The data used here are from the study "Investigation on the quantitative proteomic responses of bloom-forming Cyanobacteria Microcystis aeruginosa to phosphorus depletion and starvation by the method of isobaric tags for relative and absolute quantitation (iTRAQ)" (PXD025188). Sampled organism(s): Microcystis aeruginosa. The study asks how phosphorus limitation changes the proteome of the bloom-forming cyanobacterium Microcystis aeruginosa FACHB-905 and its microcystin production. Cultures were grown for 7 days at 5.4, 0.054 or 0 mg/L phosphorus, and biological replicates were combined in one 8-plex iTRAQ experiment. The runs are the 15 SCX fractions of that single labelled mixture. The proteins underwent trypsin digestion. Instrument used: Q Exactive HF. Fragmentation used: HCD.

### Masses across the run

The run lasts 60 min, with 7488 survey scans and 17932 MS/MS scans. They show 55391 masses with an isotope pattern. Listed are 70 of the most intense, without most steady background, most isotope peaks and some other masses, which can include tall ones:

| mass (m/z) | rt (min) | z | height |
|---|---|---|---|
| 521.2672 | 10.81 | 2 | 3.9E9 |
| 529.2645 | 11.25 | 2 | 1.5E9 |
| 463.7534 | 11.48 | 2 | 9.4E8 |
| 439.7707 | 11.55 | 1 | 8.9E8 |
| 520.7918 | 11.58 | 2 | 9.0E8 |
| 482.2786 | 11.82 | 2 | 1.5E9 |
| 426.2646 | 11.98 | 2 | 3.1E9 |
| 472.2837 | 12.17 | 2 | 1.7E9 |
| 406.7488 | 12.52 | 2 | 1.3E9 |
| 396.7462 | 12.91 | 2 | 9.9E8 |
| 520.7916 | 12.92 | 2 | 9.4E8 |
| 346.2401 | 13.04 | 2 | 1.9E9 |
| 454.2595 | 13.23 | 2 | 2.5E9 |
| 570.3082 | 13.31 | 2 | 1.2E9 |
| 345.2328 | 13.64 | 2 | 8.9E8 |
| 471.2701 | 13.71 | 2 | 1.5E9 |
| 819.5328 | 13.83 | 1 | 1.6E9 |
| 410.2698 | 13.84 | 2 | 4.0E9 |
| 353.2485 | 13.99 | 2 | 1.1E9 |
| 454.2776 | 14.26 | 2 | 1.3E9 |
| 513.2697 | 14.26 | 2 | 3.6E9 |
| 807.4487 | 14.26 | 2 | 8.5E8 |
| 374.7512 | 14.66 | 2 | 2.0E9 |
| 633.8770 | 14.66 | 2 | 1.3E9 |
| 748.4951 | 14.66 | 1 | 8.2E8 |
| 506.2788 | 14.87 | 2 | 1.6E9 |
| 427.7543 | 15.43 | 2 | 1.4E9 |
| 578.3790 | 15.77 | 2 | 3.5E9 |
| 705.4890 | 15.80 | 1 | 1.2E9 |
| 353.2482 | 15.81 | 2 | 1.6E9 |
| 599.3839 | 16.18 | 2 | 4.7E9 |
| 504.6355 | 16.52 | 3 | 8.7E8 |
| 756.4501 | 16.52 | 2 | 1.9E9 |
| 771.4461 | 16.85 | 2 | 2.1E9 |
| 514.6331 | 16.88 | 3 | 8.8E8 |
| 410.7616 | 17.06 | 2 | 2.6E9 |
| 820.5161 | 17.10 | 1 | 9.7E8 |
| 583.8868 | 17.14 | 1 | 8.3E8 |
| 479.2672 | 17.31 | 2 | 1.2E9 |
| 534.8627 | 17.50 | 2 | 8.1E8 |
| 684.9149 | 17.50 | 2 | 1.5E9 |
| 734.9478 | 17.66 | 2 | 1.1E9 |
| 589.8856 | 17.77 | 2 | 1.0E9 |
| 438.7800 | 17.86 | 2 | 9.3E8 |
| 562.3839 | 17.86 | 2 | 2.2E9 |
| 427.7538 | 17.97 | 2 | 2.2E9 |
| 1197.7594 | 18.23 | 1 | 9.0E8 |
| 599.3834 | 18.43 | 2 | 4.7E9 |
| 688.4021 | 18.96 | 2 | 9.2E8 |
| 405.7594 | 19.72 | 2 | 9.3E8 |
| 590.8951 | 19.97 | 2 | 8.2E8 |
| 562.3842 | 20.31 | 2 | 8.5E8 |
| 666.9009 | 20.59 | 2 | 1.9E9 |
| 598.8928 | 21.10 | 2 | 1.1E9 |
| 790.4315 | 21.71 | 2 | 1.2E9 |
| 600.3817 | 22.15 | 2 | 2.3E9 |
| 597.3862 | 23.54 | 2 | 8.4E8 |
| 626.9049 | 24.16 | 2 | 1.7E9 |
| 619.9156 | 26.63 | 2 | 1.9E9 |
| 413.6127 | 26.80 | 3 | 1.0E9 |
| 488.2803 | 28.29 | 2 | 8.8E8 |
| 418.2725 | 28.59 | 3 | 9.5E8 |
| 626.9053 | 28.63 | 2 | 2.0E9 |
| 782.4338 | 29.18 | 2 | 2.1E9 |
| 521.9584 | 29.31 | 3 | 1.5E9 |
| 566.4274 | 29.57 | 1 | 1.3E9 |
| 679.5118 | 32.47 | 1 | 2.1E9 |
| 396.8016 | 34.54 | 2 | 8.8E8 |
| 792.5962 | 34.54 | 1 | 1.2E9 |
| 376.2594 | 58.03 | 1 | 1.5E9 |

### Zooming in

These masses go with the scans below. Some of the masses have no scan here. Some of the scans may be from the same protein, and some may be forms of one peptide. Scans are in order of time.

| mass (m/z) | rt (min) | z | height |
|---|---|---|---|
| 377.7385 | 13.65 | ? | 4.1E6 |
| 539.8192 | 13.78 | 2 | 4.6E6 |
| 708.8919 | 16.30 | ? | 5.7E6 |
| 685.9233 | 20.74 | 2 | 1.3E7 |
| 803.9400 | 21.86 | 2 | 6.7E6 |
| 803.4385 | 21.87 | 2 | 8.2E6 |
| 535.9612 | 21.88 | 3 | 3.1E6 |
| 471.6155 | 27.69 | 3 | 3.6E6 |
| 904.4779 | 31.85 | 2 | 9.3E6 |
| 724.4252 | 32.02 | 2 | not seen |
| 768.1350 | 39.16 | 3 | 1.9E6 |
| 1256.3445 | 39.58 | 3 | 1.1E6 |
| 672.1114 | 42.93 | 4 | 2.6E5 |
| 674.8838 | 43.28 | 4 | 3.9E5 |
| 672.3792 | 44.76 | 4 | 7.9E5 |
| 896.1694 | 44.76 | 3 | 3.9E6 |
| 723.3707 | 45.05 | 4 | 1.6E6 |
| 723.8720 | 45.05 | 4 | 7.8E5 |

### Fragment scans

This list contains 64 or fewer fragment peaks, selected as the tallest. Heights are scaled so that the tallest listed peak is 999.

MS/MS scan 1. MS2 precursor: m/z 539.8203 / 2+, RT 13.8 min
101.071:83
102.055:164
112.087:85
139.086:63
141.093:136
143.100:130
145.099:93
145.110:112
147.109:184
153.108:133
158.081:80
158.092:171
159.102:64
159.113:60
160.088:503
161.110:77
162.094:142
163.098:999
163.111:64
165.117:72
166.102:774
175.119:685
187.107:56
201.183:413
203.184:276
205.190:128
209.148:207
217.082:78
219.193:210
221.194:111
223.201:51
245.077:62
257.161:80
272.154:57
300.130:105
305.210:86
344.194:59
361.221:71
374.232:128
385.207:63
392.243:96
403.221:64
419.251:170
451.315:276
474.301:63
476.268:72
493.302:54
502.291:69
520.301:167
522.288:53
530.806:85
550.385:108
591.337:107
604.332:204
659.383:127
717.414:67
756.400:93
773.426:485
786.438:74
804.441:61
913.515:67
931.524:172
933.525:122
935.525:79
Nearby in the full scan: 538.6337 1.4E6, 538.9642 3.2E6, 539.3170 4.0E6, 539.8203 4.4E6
Proposed peptide: [+304.2054]-NGQLSVR as its M+1 isotope 0.98
Protein: Phycobilisome rod-core linker polypeptide (cpcG, B0JVR3)
Assigned peaks:
101.071:83 imm Q
102.055:164 unknown
112.087:85 imm R-NH3
139.086:63 unknown
141.093:136 unknown
143.100:130 unknown
145.099:93 unknown
145.110:112 unknown
147.109:184 unknown
153.108:133 unknown
158.081:80 unknown
158.092:171 y(1)-NH3
159.102:64 unknown
159.113:60 unknown
160.088:503 unknown
161.110:77 unknown
162.094:142 unknown
163.098:999 unknown
163.111:64 unknown
165.117:72 unknown
166.102:774 unknown
175.119:685 y(1)
187.107:56 unknown
201.183:413 unknown
203.184:276 unknown
205.190:128 unknown
209.148:207 unknown
217.082:78 unknown
219.193:210 unknown
221.194:111 unknown
223.201:51 unknown
245.077:62 unknown
257.161:80 y(2)-NH3
272.154:57 unknown
300.130:105 unknown
305.210:86 cleaved tag
344.194:59 y(3)-NH3
361.221:71 y(3)
374.232:128 unknown
385.207:63 unknown
392.243:96 unknown
403.221:64 unknown
419.251:170 b(1)
451.315:276 unknown
474.301:63 y(4)
476.268:72 b(2)
493.302:54 unknown
502.291:69 unknown
520.301:167 unknown
522.288:53 unknown
530.806:85 precursor-NH3++
550.385:108 unknown
591.337:107 unknown
604.332:204 b(3)
659.383:127 y(6)
717.414:67 b(4)
756.400:93 unknown
773.426:485 unknown
786.438:74 b(5)-H2O
804.441:61 b(5)
913.515:67 unknown
931.524:172 unknown
933.525:122 unknown
935.525:79 unknown

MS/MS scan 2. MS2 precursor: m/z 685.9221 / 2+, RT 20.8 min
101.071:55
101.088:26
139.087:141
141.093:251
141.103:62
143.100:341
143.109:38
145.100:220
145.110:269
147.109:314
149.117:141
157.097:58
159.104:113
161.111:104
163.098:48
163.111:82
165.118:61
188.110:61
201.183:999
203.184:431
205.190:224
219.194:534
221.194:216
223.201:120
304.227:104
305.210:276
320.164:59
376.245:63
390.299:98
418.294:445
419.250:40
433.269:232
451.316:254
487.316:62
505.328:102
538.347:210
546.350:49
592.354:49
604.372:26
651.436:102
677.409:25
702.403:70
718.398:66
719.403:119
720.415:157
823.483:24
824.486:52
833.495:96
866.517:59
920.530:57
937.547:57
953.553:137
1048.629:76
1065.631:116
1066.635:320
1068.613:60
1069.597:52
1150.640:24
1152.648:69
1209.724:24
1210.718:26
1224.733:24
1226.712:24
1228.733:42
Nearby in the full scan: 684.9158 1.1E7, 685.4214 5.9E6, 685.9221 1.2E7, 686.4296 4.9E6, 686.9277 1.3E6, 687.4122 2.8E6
Proposed peptide: [+304.2054]-LSSQLSK[+304.2054] 0.85
Protein: Chromosome partition protein Smc (MAE_45010, B0JTM0)
Assigned peaks:
101.071:55 imm Q
101.088:26 unknown
139.087:141 unknown
141.093:251 unknown
141.103:62 unknown
143.100:341 unknown
143.109:38 unknown
145.100:220 unknown
145.110:269 unknown
147.109:314 unknown
149.117:141 unknown
157.097:58 unknown
159.104:113 unknown
161.111:104 unknown
163.098:48 unknown
163.111:82 unknown
165.118:61 unknown
188.110:61 unknown
201.183:999 unknown
203.184:431 unknown
205.190:224 unknown
219.194:534 unknown
221.194:216 unknown
223.201:120 unknown
304.227:104 unknown
305.210:276 cleaved tag
320.164:59 unknown
376.245:63 unknown
390.299:98 a(1)
418.294:445 b(1)
419.250:40 unknown
433.269:232 unknown
451.316:254 y(1)
487.316:62 b(2)-H2O
505.328:102 b(2)
538.347:210 y(2)
546.350:49 unknown
592.354:49 b(3)
604.372:26 unknown
651.436:102 y(3)
677.409:25 precursor-NH3++
702.403:70 b(4)-H2O
718.398:66 unknown
719.403:119 unknown
720.415:157 b(4)
823.483:24 unknown
824.486:52 unknown
833.495:96 b(5)
866.517:59 y(5)
920.530:57 b(6)
937.547:57 unknown
953.553:137 y(6)
1048.629:76 unknown
1065.631:116 unknown
1066.635:320 unknown
1068.613:60 unknown
1069.597:52 unknown
1150.640:24 unknown
1152.648:69 unknown
1209.724:24 unknown
1210.718:26 unknown
1224.733:24 unknown
1226.712:24 unknown
1228.733:42 unknown

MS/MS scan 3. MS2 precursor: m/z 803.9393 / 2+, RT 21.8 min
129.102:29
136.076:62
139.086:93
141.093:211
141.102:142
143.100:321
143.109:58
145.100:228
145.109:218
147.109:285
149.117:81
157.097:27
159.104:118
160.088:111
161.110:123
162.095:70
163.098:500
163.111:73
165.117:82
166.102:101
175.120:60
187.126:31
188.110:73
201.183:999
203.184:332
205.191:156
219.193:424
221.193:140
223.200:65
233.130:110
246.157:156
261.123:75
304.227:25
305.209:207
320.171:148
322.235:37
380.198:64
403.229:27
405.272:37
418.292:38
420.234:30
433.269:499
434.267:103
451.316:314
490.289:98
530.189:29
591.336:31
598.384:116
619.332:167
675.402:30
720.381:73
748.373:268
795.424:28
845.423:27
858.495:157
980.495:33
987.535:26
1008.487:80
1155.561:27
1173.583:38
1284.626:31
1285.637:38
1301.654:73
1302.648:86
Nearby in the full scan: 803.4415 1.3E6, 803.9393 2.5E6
Proposed peptide: [+304.2054]-QGEEPYFK[+304.2054] as its M+1 isotope 0.99
Protein: ornithine cyclodeaminase (MAE_40150, B0JQW8)
Assigned peaks:
129.102:29 unknown
136.076:62 imm Y
139.086:93 unknown
141.093:211 unknown
141.102:142 unknown
143.100:321 unknown
143.109:58 unknown
145.100:228 unknown
145.109:218 unknown
147.109:285 unknown
149.117:81 unknown
157.097:27 unknown
159.104:118 unknown
160.088:111 unknown
161.110:123 unknown
162.095:70 unknown
163.098:500 unknown
163.111:73 unknown
165.117:82 unknown
166.102:101 unknown
175.120:60 unknown
187.126:31 unknown
188.110:73 unknown
201.183:999 unknown
203.184:332 unknown
205.191:156 unknown
219.193:424 unknown
221.193:140 unknown
223.200:65 unknown
233.130:110 unknown
246.157:156 unknown
261.123:75 unknown
304.227:25 unknown
305.209:207 cleaved tag
320.171:148 unknown
322.235:37 unknown
380.198:64 unknown
403.229:27 unknown
405.272:37 a(1)
418.292:38 unknown
420.234:30 unknown
433.269:499 b(1)
434.267:103 unknown
451.316:314 y(1)
490.289:98 b(2)
530.189:29 unknown
591.336:31 a(3)
598.384:116 y(2)
619.332:167 b(3)
675.402:30 unknown
720.381:73 a(4)
748.373:268 b(4)
795.424:28 unknown
845.423:27 b(5)
858.495:157 y(4)
980.495:33 a(6)
987.535:26 y(5)
1008.487:80 b(6)
1155.561:27 b(7)
1173.583:38 unknown
1284.626:31 unknown
1285.637:38 unknown
1301.654:73 unknown
1302.648:86 unknown

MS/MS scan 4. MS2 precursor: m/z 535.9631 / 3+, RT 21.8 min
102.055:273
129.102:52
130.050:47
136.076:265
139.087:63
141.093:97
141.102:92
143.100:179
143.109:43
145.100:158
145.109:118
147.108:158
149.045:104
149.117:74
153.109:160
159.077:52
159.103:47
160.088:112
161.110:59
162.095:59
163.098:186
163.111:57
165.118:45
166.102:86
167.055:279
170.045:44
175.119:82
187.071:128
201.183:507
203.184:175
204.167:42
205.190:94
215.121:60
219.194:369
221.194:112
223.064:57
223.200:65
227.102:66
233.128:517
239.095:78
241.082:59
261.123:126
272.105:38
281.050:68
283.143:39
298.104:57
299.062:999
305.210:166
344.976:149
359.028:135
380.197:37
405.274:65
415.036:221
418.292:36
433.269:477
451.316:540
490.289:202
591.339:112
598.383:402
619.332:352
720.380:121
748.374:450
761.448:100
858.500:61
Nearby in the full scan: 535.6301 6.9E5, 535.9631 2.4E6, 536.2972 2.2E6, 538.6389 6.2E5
Proposed peptide: [+304.2054]-QGEEPYFK[+304.2054] 0.98
Protein: ornithine cyclodeaminase (MAE_40150, B0JQW8)
Assigned peaks:
102.055:273 imm E
129.102:52 unknown
130.050:47 unknown
136.076:265 imm Y
139.087:63 unknown
141.093:97 unknown
141.102:92 unknown
143.100:179 unknown
143.109:43 unknown
145.100:158 unknown
145.109:118 unknown
147.108:158 unknown
149.045:104 unknown
149.117:74 unknown
153.109:160 unknown
159.077:52 unknown
159.103:47 unknown
160.088:112 unknown
161.110:59 unknown
162.095:59 unknown
163.098:186 unknown
163.111:57 unknown
165.118:45 unknown
166.102:86 unknown
167.055:279 unknown
170.045:44 unknown
175.119:82 unknown
187.071:128 unknown
201.183:507 unknown
203.184:175 unknown
204.167:42 unknown
205.190:94 unknown
215.121:60 unknown
219.194:369 unknown
221.194:112 unknown
223.064:57 unknown
223.200:65 unknown
227.102:66 unknown
233.128:517 unknown
239.095:78 unknown
241.082:59 unknown
261.123:126 unknown
272.105:38 unknown
281.050:68 unknown
283.143:39 unknown
298.104:57 unknown
299.062:999 unknown
305.210:166 cleaved tag
344.976:149 unknown
359.028:135 unknown
380.197:37 unknown
405.274:65 a(1)
415.036:221 unknown
418.292:36 unknown
433.269:477 b(1)
451.316:540 y(1)
490.289:202 b(2)
591.339:112 a(3)
598.383:402 y(2)
619.332:352 b(3)
720.380:121 a(4)
748.374:450 b(4)
761.448:100 y(3)
858.500:61 y(4)

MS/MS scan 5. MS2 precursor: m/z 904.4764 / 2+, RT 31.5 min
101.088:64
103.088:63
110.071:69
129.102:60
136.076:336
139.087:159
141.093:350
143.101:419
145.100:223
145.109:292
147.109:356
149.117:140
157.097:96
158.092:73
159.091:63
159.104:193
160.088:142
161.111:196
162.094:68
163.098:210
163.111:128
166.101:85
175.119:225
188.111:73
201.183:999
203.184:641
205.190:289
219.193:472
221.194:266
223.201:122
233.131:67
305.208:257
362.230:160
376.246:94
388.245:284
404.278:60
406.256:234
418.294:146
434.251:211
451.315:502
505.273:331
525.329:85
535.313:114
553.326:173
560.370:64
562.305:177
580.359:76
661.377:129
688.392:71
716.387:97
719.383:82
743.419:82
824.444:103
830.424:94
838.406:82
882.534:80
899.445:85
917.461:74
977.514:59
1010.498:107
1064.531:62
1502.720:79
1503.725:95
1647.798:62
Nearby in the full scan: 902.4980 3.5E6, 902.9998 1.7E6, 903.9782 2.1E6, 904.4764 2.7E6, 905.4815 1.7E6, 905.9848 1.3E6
Proposed peptide: [+304.2054]-TFYNSFYEK[+304.2054] as its M+1 isotope 0.99
Protein: Phycobilisome rod-core linker polypeptide (cpcG, B0JVR3)
Assigned peaks:
101.088:64 unknown
103.088:63 unknown
110.071:69 unknown
129.102:60 unknown
136.076:336 imm Y
139.087:159 unknown
141.093:350 unknown
143.101:419 unknown
145.100:223 unknown
145.109:292 unknown
147.109:356 unknown
149.117:140 unknown
157.097:96 unknown
158.092:73 unknown
159.091:63 unknown
159.104:193 unknown
160.088:142 unknown
161.111:196 unknown
162.094:68 unknown
163.098:210 unknown
163.111:128 unknown
166.101:85 unknown
175.119:225 unknown
188.111:73 unknown
201.183:999 unknown
203.184:641 unknown
205.190:289 unknown
219.193:472 unknown
221.194:266 unknown
223.201:122 unknown
233.131:67 unknown
305.208:257 unknown
362.230:160 unknown
376.246:94 unknown
388.245:284 unknown
404.278:60 unknown
406.256:234 b(1)
418.294:146 unknown
434.251:211 unknown
451.315:502 y(1)
505.273:331 unknown
525.329:85 a(2)
535.313:114 b(2)-H2O
553.326:173 b(2)
560.370:64 unknown
562.305:177 unknown
580.359:76 y(2)
661.377:129 unknown
688.392:71 a(3)
716.387:97 b(3)
719.383:82 unknown
743.419:82 y(3)
824.444:103 unknown
830.424:94 b(4)
838.406:82 unknown
882.534:80 unknown
899.445:85 b(5)-H2O
917.461:74 b(5)
977.514:59 y(5)
1010.498:107 unknown
1064.531:62 b(6)
1502.720:79 unknown
1503.725:95 unknown
1647.798:62 unknown

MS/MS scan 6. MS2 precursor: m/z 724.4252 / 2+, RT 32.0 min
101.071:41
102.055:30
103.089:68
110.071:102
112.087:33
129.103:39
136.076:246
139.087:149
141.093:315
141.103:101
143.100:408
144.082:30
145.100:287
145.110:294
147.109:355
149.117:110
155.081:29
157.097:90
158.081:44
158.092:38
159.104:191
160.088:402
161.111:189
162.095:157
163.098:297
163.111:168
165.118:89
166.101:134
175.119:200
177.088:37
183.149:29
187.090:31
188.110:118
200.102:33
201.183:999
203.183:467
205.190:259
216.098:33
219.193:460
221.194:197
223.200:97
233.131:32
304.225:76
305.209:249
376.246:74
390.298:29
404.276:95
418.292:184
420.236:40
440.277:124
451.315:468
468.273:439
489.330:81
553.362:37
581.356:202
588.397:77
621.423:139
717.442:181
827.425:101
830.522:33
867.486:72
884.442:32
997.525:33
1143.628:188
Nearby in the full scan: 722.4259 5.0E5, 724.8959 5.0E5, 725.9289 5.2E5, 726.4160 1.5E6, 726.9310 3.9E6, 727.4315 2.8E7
Proposed peptide: [+304.2054]-YLMDGLK[+304.2054] 0.95
Protein: Beta sliding clamp (dnaN, B0JPW5)
Assigned peaks:
101.071:41 unknown
102.055:30 unknown
103.089:68 unknown
110.071:102 unknown
112.087:33 unknown
129.103:39 unknown
136.076:246 imm Y
139.087:149 unknown
141.093:315 unknown
141.103:101 unknown
143.100:408 unknown
144.082:30 unknown
145.100:287 unknown
145.110:294 unknown
147.109:355 unknown
149.117:110 unknown
155.081:29 unknown
157.097:90 unknown
158.081:44 unknown
158.092:38 unknown
159.104:191 unknown
160.088:402 unknown
161.111:189 unknown
162.095:157 unknown
163.098:297 unknown
163.111:168 unknown
165.118:89 unknown
166.101:134 unknown
175.119:200 unknown
177.088:37 unknown
183.149:29 unknown
187.090:31 unknown
188.110:118 unknown
200.102:33 unknown
201.183:999 unknown
203.183:467 unknown
205.190:259 unknown
216.098:33 unknown
219.193:460 unknown
221.194:197 unknown
223.200:97 unknown
233.131:32 unknown
304.225:76 unknown
305.209:249 cleaved tag
376.246:74 unknown
390.298:29 unknown
404.276:95 unknown
418.292:184 unknown
420.236:40 unknown
440.277:124 a(1)
451.315:468 y(1)
468.273:439 b(1)
489.330:81 unknown
553.362:37 a(2)
581.356:202 b(2)
588.397:77 unknown
621.423:139 y(3)
717.442:181 unknown
827.425:101 b(4)
830.522:33 unknown
867.486:72 y(5)
884.442:32 b(5)
997.525:33 b(6)
1143.628:188 unknown

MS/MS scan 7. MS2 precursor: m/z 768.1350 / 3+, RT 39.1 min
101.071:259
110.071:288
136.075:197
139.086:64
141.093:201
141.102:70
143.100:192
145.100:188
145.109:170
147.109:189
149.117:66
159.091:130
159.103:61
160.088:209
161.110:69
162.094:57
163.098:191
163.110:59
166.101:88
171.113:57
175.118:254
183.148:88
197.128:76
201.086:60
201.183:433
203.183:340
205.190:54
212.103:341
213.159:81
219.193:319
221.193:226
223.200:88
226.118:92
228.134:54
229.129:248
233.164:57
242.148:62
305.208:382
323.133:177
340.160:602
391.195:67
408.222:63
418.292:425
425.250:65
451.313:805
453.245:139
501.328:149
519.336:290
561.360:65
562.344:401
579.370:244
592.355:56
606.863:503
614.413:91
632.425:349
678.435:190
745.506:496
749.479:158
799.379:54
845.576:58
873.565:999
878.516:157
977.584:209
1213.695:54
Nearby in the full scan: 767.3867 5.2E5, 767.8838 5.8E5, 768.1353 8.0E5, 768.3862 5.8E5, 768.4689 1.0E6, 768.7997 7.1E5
Proposed peptide: [+304.2054]-LTIIQPNQIVEAVQK[+304.2054] 0.99
Protein: Pyruvate dehydrogenase E1 component beta subunit (acoB, B0JP73)
Assigned peaks:
101.071:259 imm Q
110.071:288 unknown
136.075:197 unknown
139.086:64 unknown
141.093:201 unknown
141.102:70 unknown
143.100:192 unknown
145.100:188 unknown
145.109:170 unknown
147.109:189 unknown
149.117:66 unknown
159.091:130 unknown
159.103:61 unknown
160.088:209 unknown
161.110:69 unknown
162.094:57 unknown
163.098:191 unknown
163.110:59 unknown
166.101:88 unknown
171.113:57 unknown
175.118:254 unknown
183.148:88 unknown
197.128:76 unknown
201.086:60 unknown
201.183:433 unknown
203.183:340 unknown
205.190:54 unknown
212.103:341 unknown
213.159:81 unknown
219.193:319 unknown
221.193:226 unknown
223.200:88 unknown
226.118:92 unknown
228.134:54 unknown
229.129:248 unknown
233.164:57 unknown
242.148:62 unknown
305.208:382 cleaved tag
323.133:177 unknown
340.160:602 int(QPN)
391.195:67 unknown
408.222:63 unknown
418.292:425 b(1)
425.250:65 unknown
451.313:805 y(1)
453.245:139 int(IQPN)
501.328:149 b(2)-H2O
519.336:290 b(2)
561.360:65 y(2)-H2O
562.344:401 y(2)-NH3
579.370:244 y(2)
592.355:56 unknown
606.863:503 unknown
614.413:91 b(3)-H2O
632.425:349 b(3)
678.435:190 y(3)
745.506:496 b(4)
749.479:158 y(4)
799.379:54 unknown
845.576:58 unknown
873.565:999 b(5)
878.516:157 y(5)
977.584:209 y(6)
1213.695:54 unknown

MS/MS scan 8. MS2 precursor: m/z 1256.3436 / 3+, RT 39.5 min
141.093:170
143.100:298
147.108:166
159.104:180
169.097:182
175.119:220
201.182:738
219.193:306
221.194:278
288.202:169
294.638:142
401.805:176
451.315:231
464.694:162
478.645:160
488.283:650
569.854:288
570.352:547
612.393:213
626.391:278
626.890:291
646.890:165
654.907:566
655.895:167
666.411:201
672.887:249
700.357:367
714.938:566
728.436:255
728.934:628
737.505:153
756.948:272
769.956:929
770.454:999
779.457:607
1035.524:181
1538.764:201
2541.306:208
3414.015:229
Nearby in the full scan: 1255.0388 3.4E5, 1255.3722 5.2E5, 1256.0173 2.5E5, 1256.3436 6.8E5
Proposed peptide: [+304.2054]-K[+304.2054]VTSNLGFTLPAAGQYGVGM[+15.9949]LYTAPDAEIR as its M+2 isotope 0.75; alternatively [+304.2054]-K[+304.2054]VTSN[+0.9840]LGFTLPAAGQYGVGM[+15.9949]LYTAPDAEIR as its M+1 isotope 0.10
Protein: NADH-dependent glutamate synthase large subunit (gltB, B0JQB9)
Assigned peaks (best match):
141.093:170 unknown
143.100:298 unknown
147.108:166 unknown
159.104:180 unknown
169.097:182 unknown
175.119:220 y(1)
201.182:738 unknown
219.193:306 unknown
221.194:278 unknown
288.202:169 y(2)
294.638:142 unknown
401.805:176 unknown
451.315:231 unknown
464.694:162 unknown
478.645:160 unknown
488.283:650 y(4)
569.854:288 b(5)++
570.352:547 b(5)++ M+1
612.393:213 unknown
626.391:278 b(6)++
626.890:291 b(6)++ M+1
646.890:165 unknown
654.907:566 b(7)++
655.895:167 unknown
666.411:201 unknown
672.887:249 unknown
700.357:367 y(6)
714.938:566 unknown
728.436:255 b(8)++
728.934:628 b(8)++ M+1
737.505:153 b(1)
756.948:272 unknown
769.956:929 b(9)-H2O++
770.454:999 b(9)-NH3++
779.457:607 unknown
1035.524:181 y(9)
1538.764:201 unknown
2541.306:208 unknown
3414.015:229 unknown

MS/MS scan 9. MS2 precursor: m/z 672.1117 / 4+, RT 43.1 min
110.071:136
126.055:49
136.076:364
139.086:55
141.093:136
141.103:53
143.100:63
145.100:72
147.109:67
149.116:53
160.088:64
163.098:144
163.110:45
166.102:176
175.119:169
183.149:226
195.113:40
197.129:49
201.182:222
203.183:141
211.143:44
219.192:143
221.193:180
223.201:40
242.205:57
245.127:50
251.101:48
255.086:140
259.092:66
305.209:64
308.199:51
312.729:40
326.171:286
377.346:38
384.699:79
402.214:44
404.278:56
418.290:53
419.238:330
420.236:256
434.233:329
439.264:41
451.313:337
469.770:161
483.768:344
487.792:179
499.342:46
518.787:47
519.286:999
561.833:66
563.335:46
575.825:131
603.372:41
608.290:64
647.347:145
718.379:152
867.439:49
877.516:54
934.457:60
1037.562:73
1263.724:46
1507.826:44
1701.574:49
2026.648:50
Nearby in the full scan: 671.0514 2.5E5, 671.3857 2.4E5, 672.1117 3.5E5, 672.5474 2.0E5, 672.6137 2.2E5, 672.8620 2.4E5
Proposed peptide: [+304.2054]-PHDNVVAILPIDYSEAVEPFR 0.99
Protein: Carboxysome shell protein CcmK (ccmK3, B0JGU5)
Assigned peaks:
110.071:136 imm H
126.055:49 unknown
136.076:364 imm Y
139.086:55 unknown
141.093:136 unknown
141.103:53 unknown
143.100:63 unknown
145.100:72 unknown
147.109:67 unknown
149.116:53 unknown
160.088:64 unknown
163.098:144 unknown
163.110:45 unknown
166.102:176 unknown
175.119:169 y(1)
183.149:226 int(LP-CO)
195.113:40 unknown
197.129:49 unknown
201.182:222 unknown
203.183:141 unknown
211.143:44 int(LP)
219.192:143 unknown
221.193:180 unknown
223.201:40 unknown
242.205:57 unknown
245.127:50 int(PF)
251.101:48 int(YS)
255.086:140 unknown
259.092:66 unknown
305.209:64 cleaved tag
308.199:51 unknown
312.729:40 unknown
326.171:286 int(PID)
377.346:38 unknown
384.699:79 b(4)++
402.214:44 y(3)-NH3
404.278:56 unknown
418.290:53 unknown
419.238:330 y(3)
420.236:256 unknown
434.233:329 b(5)++
439.264:41 unknown
451.313:337 unknown
469.770:161 unknown
483.768:344 b(6)++
487.792:179 unknown
499.342:46 unknown
518.787:47 unknown
519.286:999 b(7)++
561.833:66 unknown
563.335:46 unknown
575.825:131 b(8)++
603.372:41 unknown
608.290:64 unknown
647.347:145 y(5)
718.379:152 y(6)
867.439:49 unknown
877.516:54 unknown
934.457:60 y(8)
1037.562:73 b(7)
1263.724:46 b(9)
1507.826:44 unknown
1701.574:49 unknown
2026.648:50 unknown

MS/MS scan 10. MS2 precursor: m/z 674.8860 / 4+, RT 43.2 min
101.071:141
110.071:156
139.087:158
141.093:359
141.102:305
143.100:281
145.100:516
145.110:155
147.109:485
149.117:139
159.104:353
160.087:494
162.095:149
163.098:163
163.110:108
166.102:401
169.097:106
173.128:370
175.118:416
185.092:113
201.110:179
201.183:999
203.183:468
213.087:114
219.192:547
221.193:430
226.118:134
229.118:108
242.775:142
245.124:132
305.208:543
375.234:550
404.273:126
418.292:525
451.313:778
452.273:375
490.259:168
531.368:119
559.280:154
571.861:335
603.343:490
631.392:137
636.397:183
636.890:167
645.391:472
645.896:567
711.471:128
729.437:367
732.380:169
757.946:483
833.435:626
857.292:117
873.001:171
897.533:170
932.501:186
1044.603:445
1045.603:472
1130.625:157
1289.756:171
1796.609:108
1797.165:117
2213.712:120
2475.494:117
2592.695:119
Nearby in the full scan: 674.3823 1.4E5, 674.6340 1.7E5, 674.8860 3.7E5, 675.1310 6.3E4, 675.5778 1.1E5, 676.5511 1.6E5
Proposed peptide: [+304.2054]-IIGRPSLTFPAGFTVTEIDISR as its M+2 isotope 0.99
Protein: FAD-dependent oxidoreductase (MAE_38540, B0JPV2)
Assigned peaks:
101.071:141 unknown
110.071:156 unknown
139.087:158 unknown
141.093:359 unknown
141.102:305 unknown
143.100:281 unknown
145.100:516 unknown
145.110:155 unknown
147.109:485 unknown
149.117:139 unknown
159.104:353 unknown
160.087:494 unknown
162.095:149 unknown
163.098:163 unknown
163.110:108 unknown
166.102:401 unknown
169.097:106 unknown
173.128:370 unknown
175.118:416 y(1)
185.092:113 unknown
201.110:179 unknown
201.183:999 unknown
203.183:468 unknown
213.087:114 unknown
219.192:547 unknown
221.193:430 unknown
226.118:134 int(PAG)
229.118:108 unknown
242.775:142 unknown
245.124:132 y(2)-NH3
305.208:543 unknown
375.234:550 y(3)
404.273:126 unknown
418.292:525 b(1)
451.313:778 unknown
452.273:375 unknown
490.259:168 y(4)
531.368:119 unknown
559.280:154 unknown
571.861:335 b(8)++
603.343:490 y(5)
631.392:137 unknown
636.397:183 b(9)-H2O++
636.890:167 b(9)-NH3++
645.391:472 b(9)++
645.896:567 b(9)++ M+1
711.471:128 unknown
729.437:367 b(11)++
732.380:169 y(6)
757.946:483 b(12)++
833.435:626 y(7)
857.292:117 unknown
873.001:171 b(14)-H2O++
897.533:170 unknown
932.501:186 y(8)
1044.603:445 unknown
1045.603:472 unknown
1130.625:157 unknown
1289.756:171 unknown
1796.609:108 unknown
1797.165:117 unknown
2213.712:120 unknown
2475.494:117 unknown
2592.695:119 unknown

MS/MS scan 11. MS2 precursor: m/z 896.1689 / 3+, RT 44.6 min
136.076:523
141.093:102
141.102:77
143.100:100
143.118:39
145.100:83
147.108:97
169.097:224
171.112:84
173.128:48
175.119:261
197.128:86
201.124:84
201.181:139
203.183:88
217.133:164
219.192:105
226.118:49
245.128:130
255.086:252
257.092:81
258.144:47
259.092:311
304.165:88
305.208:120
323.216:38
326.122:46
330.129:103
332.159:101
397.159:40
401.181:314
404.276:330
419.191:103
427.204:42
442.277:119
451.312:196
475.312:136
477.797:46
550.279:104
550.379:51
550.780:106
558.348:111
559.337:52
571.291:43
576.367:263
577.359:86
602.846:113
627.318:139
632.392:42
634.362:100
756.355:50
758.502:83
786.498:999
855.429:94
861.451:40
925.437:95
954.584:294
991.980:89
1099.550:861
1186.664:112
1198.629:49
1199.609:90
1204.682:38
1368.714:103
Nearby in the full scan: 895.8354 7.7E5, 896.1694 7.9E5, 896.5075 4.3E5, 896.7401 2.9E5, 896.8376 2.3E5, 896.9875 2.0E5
Proposed peptide: [+304.2054]-VATPIPAYSIGLVPFVETVHDR as its M+1 isotope 0.99
Protein: Radical SAM core domain-containing protein (MAE_04140, B0JN72)
Assigned peaks:
136.076:523 imm Y
141.093:102 unknown
141.102:77 int(PA-CO)
143.100:100 unknown
143.118:39 int(IG-CO)
145.100:83 unknown
147.108:97 unknown
169.097:224 int(PA)
171.112:84 int(IG)
173.128:48 int(SI-CO)
175.119:261 y(1)
197.128:86 int(VP)
201.124:84 int(SI)
201.181:139 unknown
203.183:88 unknown
217.133:164 int(PF-CO)
219.192:105 unknown
226.118:49 unknown
245.128:130 int(PF)
255.086:252 unknown
257.092:81 unknown
258.144:47 int(SIG)
259.092:311 unknown
304.165:88 unknown
305.208:120 unknown
323.216:38 unknown
326.122:46 unknown
330.129:103 unknown
332.159:101 int(PAY)
397.159:40 unknown
401.181:314 unknown
404.276:330 b(1)
419.191:103 int(PAYS)
427.204:42 y(3)
442.277:119 unknown
451.312:196 unknown
475.312:136 b(2)
477.797:46 unknown
550.279:104 y(9)++
550.379:51 unknown
550.780:106 y(9)++ M+1
558.348:111 b(3)-H2O
559.337:52 unknown
571.291:43 unknown
576.367:263 b(3)
577.359:86 unknown
602.846:113 unknown
627.318:139 y(5)
632.392:42 unknown
634.362:100 unknown
756.355:50 y(6)
758.502:83 a(5)
786.498:999 b(5)
855.429:94 y(7)
861.451:40 unknown
925.437:95 unknown
954.584:294 b(7)
991.980:89 unknown
1099.550:861 y(9)
1186.664:112 b(9)-H2O
1198.629:49 y(10)
1199.609:90 unknown
1204.682:38 b(9)
1368.714:103 y(12)

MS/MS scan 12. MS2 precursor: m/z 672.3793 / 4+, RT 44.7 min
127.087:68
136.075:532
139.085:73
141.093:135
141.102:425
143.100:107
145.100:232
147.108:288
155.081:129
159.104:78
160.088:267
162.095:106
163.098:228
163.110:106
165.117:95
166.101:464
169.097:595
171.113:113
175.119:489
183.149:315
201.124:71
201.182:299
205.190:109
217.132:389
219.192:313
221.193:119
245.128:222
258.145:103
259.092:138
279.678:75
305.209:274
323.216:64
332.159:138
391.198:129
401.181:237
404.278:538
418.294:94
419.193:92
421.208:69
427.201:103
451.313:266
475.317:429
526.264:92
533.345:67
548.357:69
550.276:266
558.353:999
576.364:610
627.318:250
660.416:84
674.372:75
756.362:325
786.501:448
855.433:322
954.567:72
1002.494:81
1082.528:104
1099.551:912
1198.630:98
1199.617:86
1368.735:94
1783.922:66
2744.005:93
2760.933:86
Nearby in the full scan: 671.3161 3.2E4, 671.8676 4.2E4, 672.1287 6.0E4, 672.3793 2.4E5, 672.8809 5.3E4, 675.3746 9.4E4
Proposed peptide: [+304.2054]-VATPIPAYSIGLVPFVETVHDR as its M+1 isotope 0.99
Protein: Radical SAM core domain-containing protein (MAE_04140, B0JN72)
Assigned peaks:
127.087:68 unknown
136.075:532 imm Y
139.085:73 unknown
141.093:135 unknown
141.102:425 int(PA-CO)
143.100:107 unknown
145.100:232 unknown
147.108:288 unknown
155.081:129 unknown
159.104:78 unknown
160.088:267 unknown
162.095:106 unknown
163.098:228 unknown
163.110:106 unknown
165.117:95 unknown
166.101:464 unknown
169.097:595 int(PA)
171.113:113 int(IG)
175.119:489 y(1)
183.149:315 unknown
201.124:71 int(SI)
201.182:299 unknown
205.190:109 unknown
217.132:389 int(PF-CO)
219.192:313 unknown
221.193:119 unknown
245.128:222 int(PF)
258.145:103 int(SIG)
259.092:138 unknown
279.678:75 unknown
305.209:274 cleaved tag
323.216:64 unknown
332.159:138 int(PAY)
391.198:129 unknown
401.181:237 unknown
404.278:538 b(1)
418.294:94 unknown
419.193:92 int(PAYS)
421.208:69 int(YSIG)
427.201:103 y(3)
451.313:266 unknown
475.317:429 b(2)
526.264:92 y(4)
533.345:67 unknown
548.357:69 unknown
550.276:266 y(9)++
558.353:999 b(3)-H2O
576.364:610 b(3)
627.318:250 y(5)
660.416:84 unknown
674.372:75 unknown
756.362:325 y(6)
786.501:448 b(5)
855.433:322 y(7)
954.567:72 unknown
1002.494:81 y(8)
1082.528:104 y(9)-NH3
1099.551:912 y(9)
1198.630:98 y(10)
1199.617:86 unknown
1368.735:94 y(12)
1783.922:66 unknown
2744.005:93 unknown
2760.933:86 unknown

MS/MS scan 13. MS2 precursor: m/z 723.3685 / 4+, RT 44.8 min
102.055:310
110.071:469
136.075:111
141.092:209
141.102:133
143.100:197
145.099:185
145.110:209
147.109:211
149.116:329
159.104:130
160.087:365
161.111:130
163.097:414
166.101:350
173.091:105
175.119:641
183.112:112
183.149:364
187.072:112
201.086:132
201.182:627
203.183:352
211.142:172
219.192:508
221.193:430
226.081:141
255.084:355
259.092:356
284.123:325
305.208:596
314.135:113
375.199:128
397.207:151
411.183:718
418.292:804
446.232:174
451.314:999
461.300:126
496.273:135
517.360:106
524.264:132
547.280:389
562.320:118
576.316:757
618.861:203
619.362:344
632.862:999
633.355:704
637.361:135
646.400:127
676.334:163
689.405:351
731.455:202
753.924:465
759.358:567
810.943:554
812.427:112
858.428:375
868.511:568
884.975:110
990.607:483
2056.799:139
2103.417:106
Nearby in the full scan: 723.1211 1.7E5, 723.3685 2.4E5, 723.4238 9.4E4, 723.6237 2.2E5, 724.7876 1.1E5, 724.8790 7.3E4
Proposed peptide: [+304.2054]-ILEAHPGEILENFAEVM[+15.9949]ETAAER as its M+1 isotope 0.98
Protein: Nucleic acid-binding protein (nbp1, B0JPE8)
Assigned peaks:
102.055:310 imm E
110.071:469 imm H
136.075:111 unknown
141.092:209 unknown
141.102:133 unknown
143.100:197 unknown
145.099:185 unknown
145.110:209 unknown
147.109:211 unknown
149.116:329 unknown
159.104:130 unknown
160.087:365 unknown
161.111:130 unknown
163.097:414 unknown
166.101:350 unknown
173.091:105 unknown
175.119:641 y(1)
183.112:112 unknown
183.149:364 unknown
187.072:112 unknown
201.086:132 unknown
201.182:627 unknown
203.183:352 unknown
211.142:172 unknown
219.192:508 unknown
221.193:430 unknown
226.081:141 unknown
255.084:355 unknown
259.092:356 unknown
284.123:325 int(PGE)
305.208:596 cleaved tag
314.135:113 unknown
375.199:128 y(3)
397.207:151 int(PGEI)
411.183:718 unknown
418.292:804 b(1)
446.232:174 y(4)
451.314:999 unknown
461.300:126 unknown
496.273:135 unknown
517.360:106 unknown
524.264:132 unknown
547.280:389 y(5)
562.320:118 unknown
576.316:757 b(8)++
618.861:203 unknown
619.362:344 unknown
632.862:999 b(9)++
633.355:704 unknown
637.361:135 unknown
646.400:127 unknown
676.334:163 y(6)
689.405:351 b(10)++
731.455:202 b(4)
753.924:465 b(11)++
759.358:567 y(7)-CH4SO
810.943:554 b(12)++
812.427:112 unknown
858.428:375 y(8)-CH4SO
868.511:568 b(5)
884.975:110 unknown
990.607:483 unknown
2056.799:139 unknown
2103.417:106 unknown

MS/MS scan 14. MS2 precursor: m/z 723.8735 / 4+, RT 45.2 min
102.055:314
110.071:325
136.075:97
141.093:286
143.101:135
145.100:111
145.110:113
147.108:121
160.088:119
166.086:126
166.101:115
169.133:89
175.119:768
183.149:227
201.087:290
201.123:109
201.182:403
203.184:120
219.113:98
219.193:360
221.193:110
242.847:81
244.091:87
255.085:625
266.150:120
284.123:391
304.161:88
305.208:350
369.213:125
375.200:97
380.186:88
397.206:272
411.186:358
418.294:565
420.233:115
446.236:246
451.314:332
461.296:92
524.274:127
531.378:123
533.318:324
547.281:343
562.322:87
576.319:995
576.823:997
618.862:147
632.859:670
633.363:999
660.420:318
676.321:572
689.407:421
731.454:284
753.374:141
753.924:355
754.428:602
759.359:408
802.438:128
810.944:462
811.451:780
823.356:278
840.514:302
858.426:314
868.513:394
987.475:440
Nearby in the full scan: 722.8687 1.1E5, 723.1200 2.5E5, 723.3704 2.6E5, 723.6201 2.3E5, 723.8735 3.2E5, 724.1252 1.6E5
Proposed peptide: [+304.2054]-ILEAHPGEILENFAEVM[+15.9949]ETAAER as its M+3 isotope 0.99
Protein: Nucleic acid-binding protein (nbp1, B0JPE8)
Assigned peaks:
102.055:314 imm E
110.071:325 imm H
136.075:97 unknown
141.093:286 unknown
143.101:135 unknown
145.100:111 unknown
145.110:113 unknown
147.108:121 unknown
160.088:119 unknown
166.086:126 unknown
166.101:115 unknown
169.133:89 unknown
175.119:768 y(1)
183.149:227 unknown
201.087:290 unknown
201.123:109 unknown
201.182:403 unknown
203.184:120 unknown
219.113:98 unknown
219.193:360 unknown
221.193:110 unknown
242.847:81 unknown
244.091:87 unknown
255.085:625 unknown
266.150:120 unknown
284.123:391 int(PGE)
304.161:88 y(2)
305.208:350 cleaved tag
369.213:125 unknown
375.200:97 y(3)
380.186:88 unknown
397.206:272 int(PGEI)
411.186:358 unknown
418.294:565 b(1)
420.233:115 unknown
446.236:246 y(4)
451.314:332 unknown
461.296:92 unknown
524.274:127 unknown
531.378:123 b(2)
533.318:324 unknown
547.281:343 y(5)
562.322:87 unknown
576.319:995 b(8)++
576.823:997 b(8)++ M+1
618.862:147 unknown
632.859:670 b(9)++
633.363:999 b(9)++ M+1
660.420:318 b(3)
676.321:572 y(6)
689.407:421 b(10)++
731.454:284 b(4)
753.374:141 unknown
753.924:355 b(11)++
754.428:602 b(11)++ M+1
759.359:408 y(7)-CH4SO
802.438:128 b(12)-NH3++
810.944:462 b(12)++
811.451:780 b(12)++ M+1
823.356:278 y(7)
840.514:302 unknown
858.426:314 y(8)-CH4SO
868.513:394 b(5)
987.475:440 y(9)-CH4SO

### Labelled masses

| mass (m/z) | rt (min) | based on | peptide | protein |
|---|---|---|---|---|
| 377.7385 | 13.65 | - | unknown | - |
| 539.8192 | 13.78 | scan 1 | [+304.2054]-NGQLSVR as its M+1 isotope | cpcG |
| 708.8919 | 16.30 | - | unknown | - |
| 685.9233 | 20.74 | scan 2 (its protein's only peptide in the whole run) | [+304.2054]-LSSQLSK[+304.2054] | Chromosome partition protein Smc (B0JTM0) (rests on one peptide) |
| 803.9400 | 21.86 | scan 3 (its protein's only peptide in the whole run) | [+304.2054]-QGEEPYFK[+304.2054] as its M+1 isotope | ornithine cyclodeaminase (B0JQW8) (rests on one peptide) |
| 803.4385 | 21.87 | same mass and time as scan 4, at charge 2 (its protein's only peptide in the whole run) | [+304.2054]-QGEEPYFK[+304.2054] | ornithine cyclodeaminase (B0JQW8) (rests on one peptide) |
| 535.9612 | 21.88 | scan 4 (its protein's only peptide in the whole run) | [+304.2054]-QGEEPYFK[+304.2054] | ornithine cyclodeaminase (B0JQW8) (rests on one peptide) |
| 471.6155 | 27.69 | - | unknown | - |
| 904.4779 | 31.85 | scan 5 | [+304.2054]-TFYNSFYEK[+304.2054] as its M+1 isotope | cpcG |
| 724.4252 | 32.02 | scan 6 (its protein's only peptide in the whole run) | [+304.2054]-YLMDGLK[+304.2054] | dnaN (rests on one peptide) |
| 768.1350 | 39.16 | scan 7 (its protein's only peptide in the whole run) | [+304.2054]-LTIIQPNQIVEAVQK[+304.2054] | acoB (rests on one peptide) |
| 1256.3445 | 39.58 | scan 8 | [+304.2054]-K[+304.2054]VTSNLGFTLPAAGQYGVGM[+15.9949]LYTAPDAEIR as its M+2 isotope (uncertain) | gltB |
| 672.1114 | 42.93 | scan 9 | [+304.2054]-PHDNVVAILPIDYSEAVEPFR | ccmK3 |
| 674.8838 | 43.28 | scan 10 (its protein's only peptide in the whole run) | [+304.2054]-IIGRPSLTFPAGFTVTEIDISR as its M+2 isotope | FAD-dependent oxidoreductase (B0JPV2) (rests on one peptide) |
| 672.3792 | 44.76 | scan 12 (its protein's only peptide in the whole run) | [+304.2054]-VATPIPAYSIGLVPFVETVHDR as its M+1 isotope | Radical SAM core domain-containing protein (B0JN72) (rests on one peptide) |
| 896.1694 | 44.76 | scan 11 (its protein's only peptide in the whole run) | [+304.2054]-VATPIPAYSIGLVPFVETVHDR as its M+1 isotope | Radical SAM core domain-containing protein (B0JN72) (rests on one peptide) |
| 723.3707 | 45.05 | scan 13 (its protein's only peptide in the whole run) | [+304.2054]-ILEAHPGEILENFAEVM[+15.9949]ETAAER as its M+1 isotope | nbp1 (rests on one peptide) |
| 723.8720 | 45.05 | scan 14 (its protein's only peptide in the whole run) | [+304.2054]-ILEAHPGEILENFAEVM[+15.9949]ETAAER as its M+3 isotope | nbp1 (rests on one peptide) |

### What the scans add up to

- Scans 1 and 5: 2 peptides of Phycobilisome rod-core linker polypeptide (cpcG, B0JVR3). These scans cover residues 72-78 and 89-97 of its 250 residues.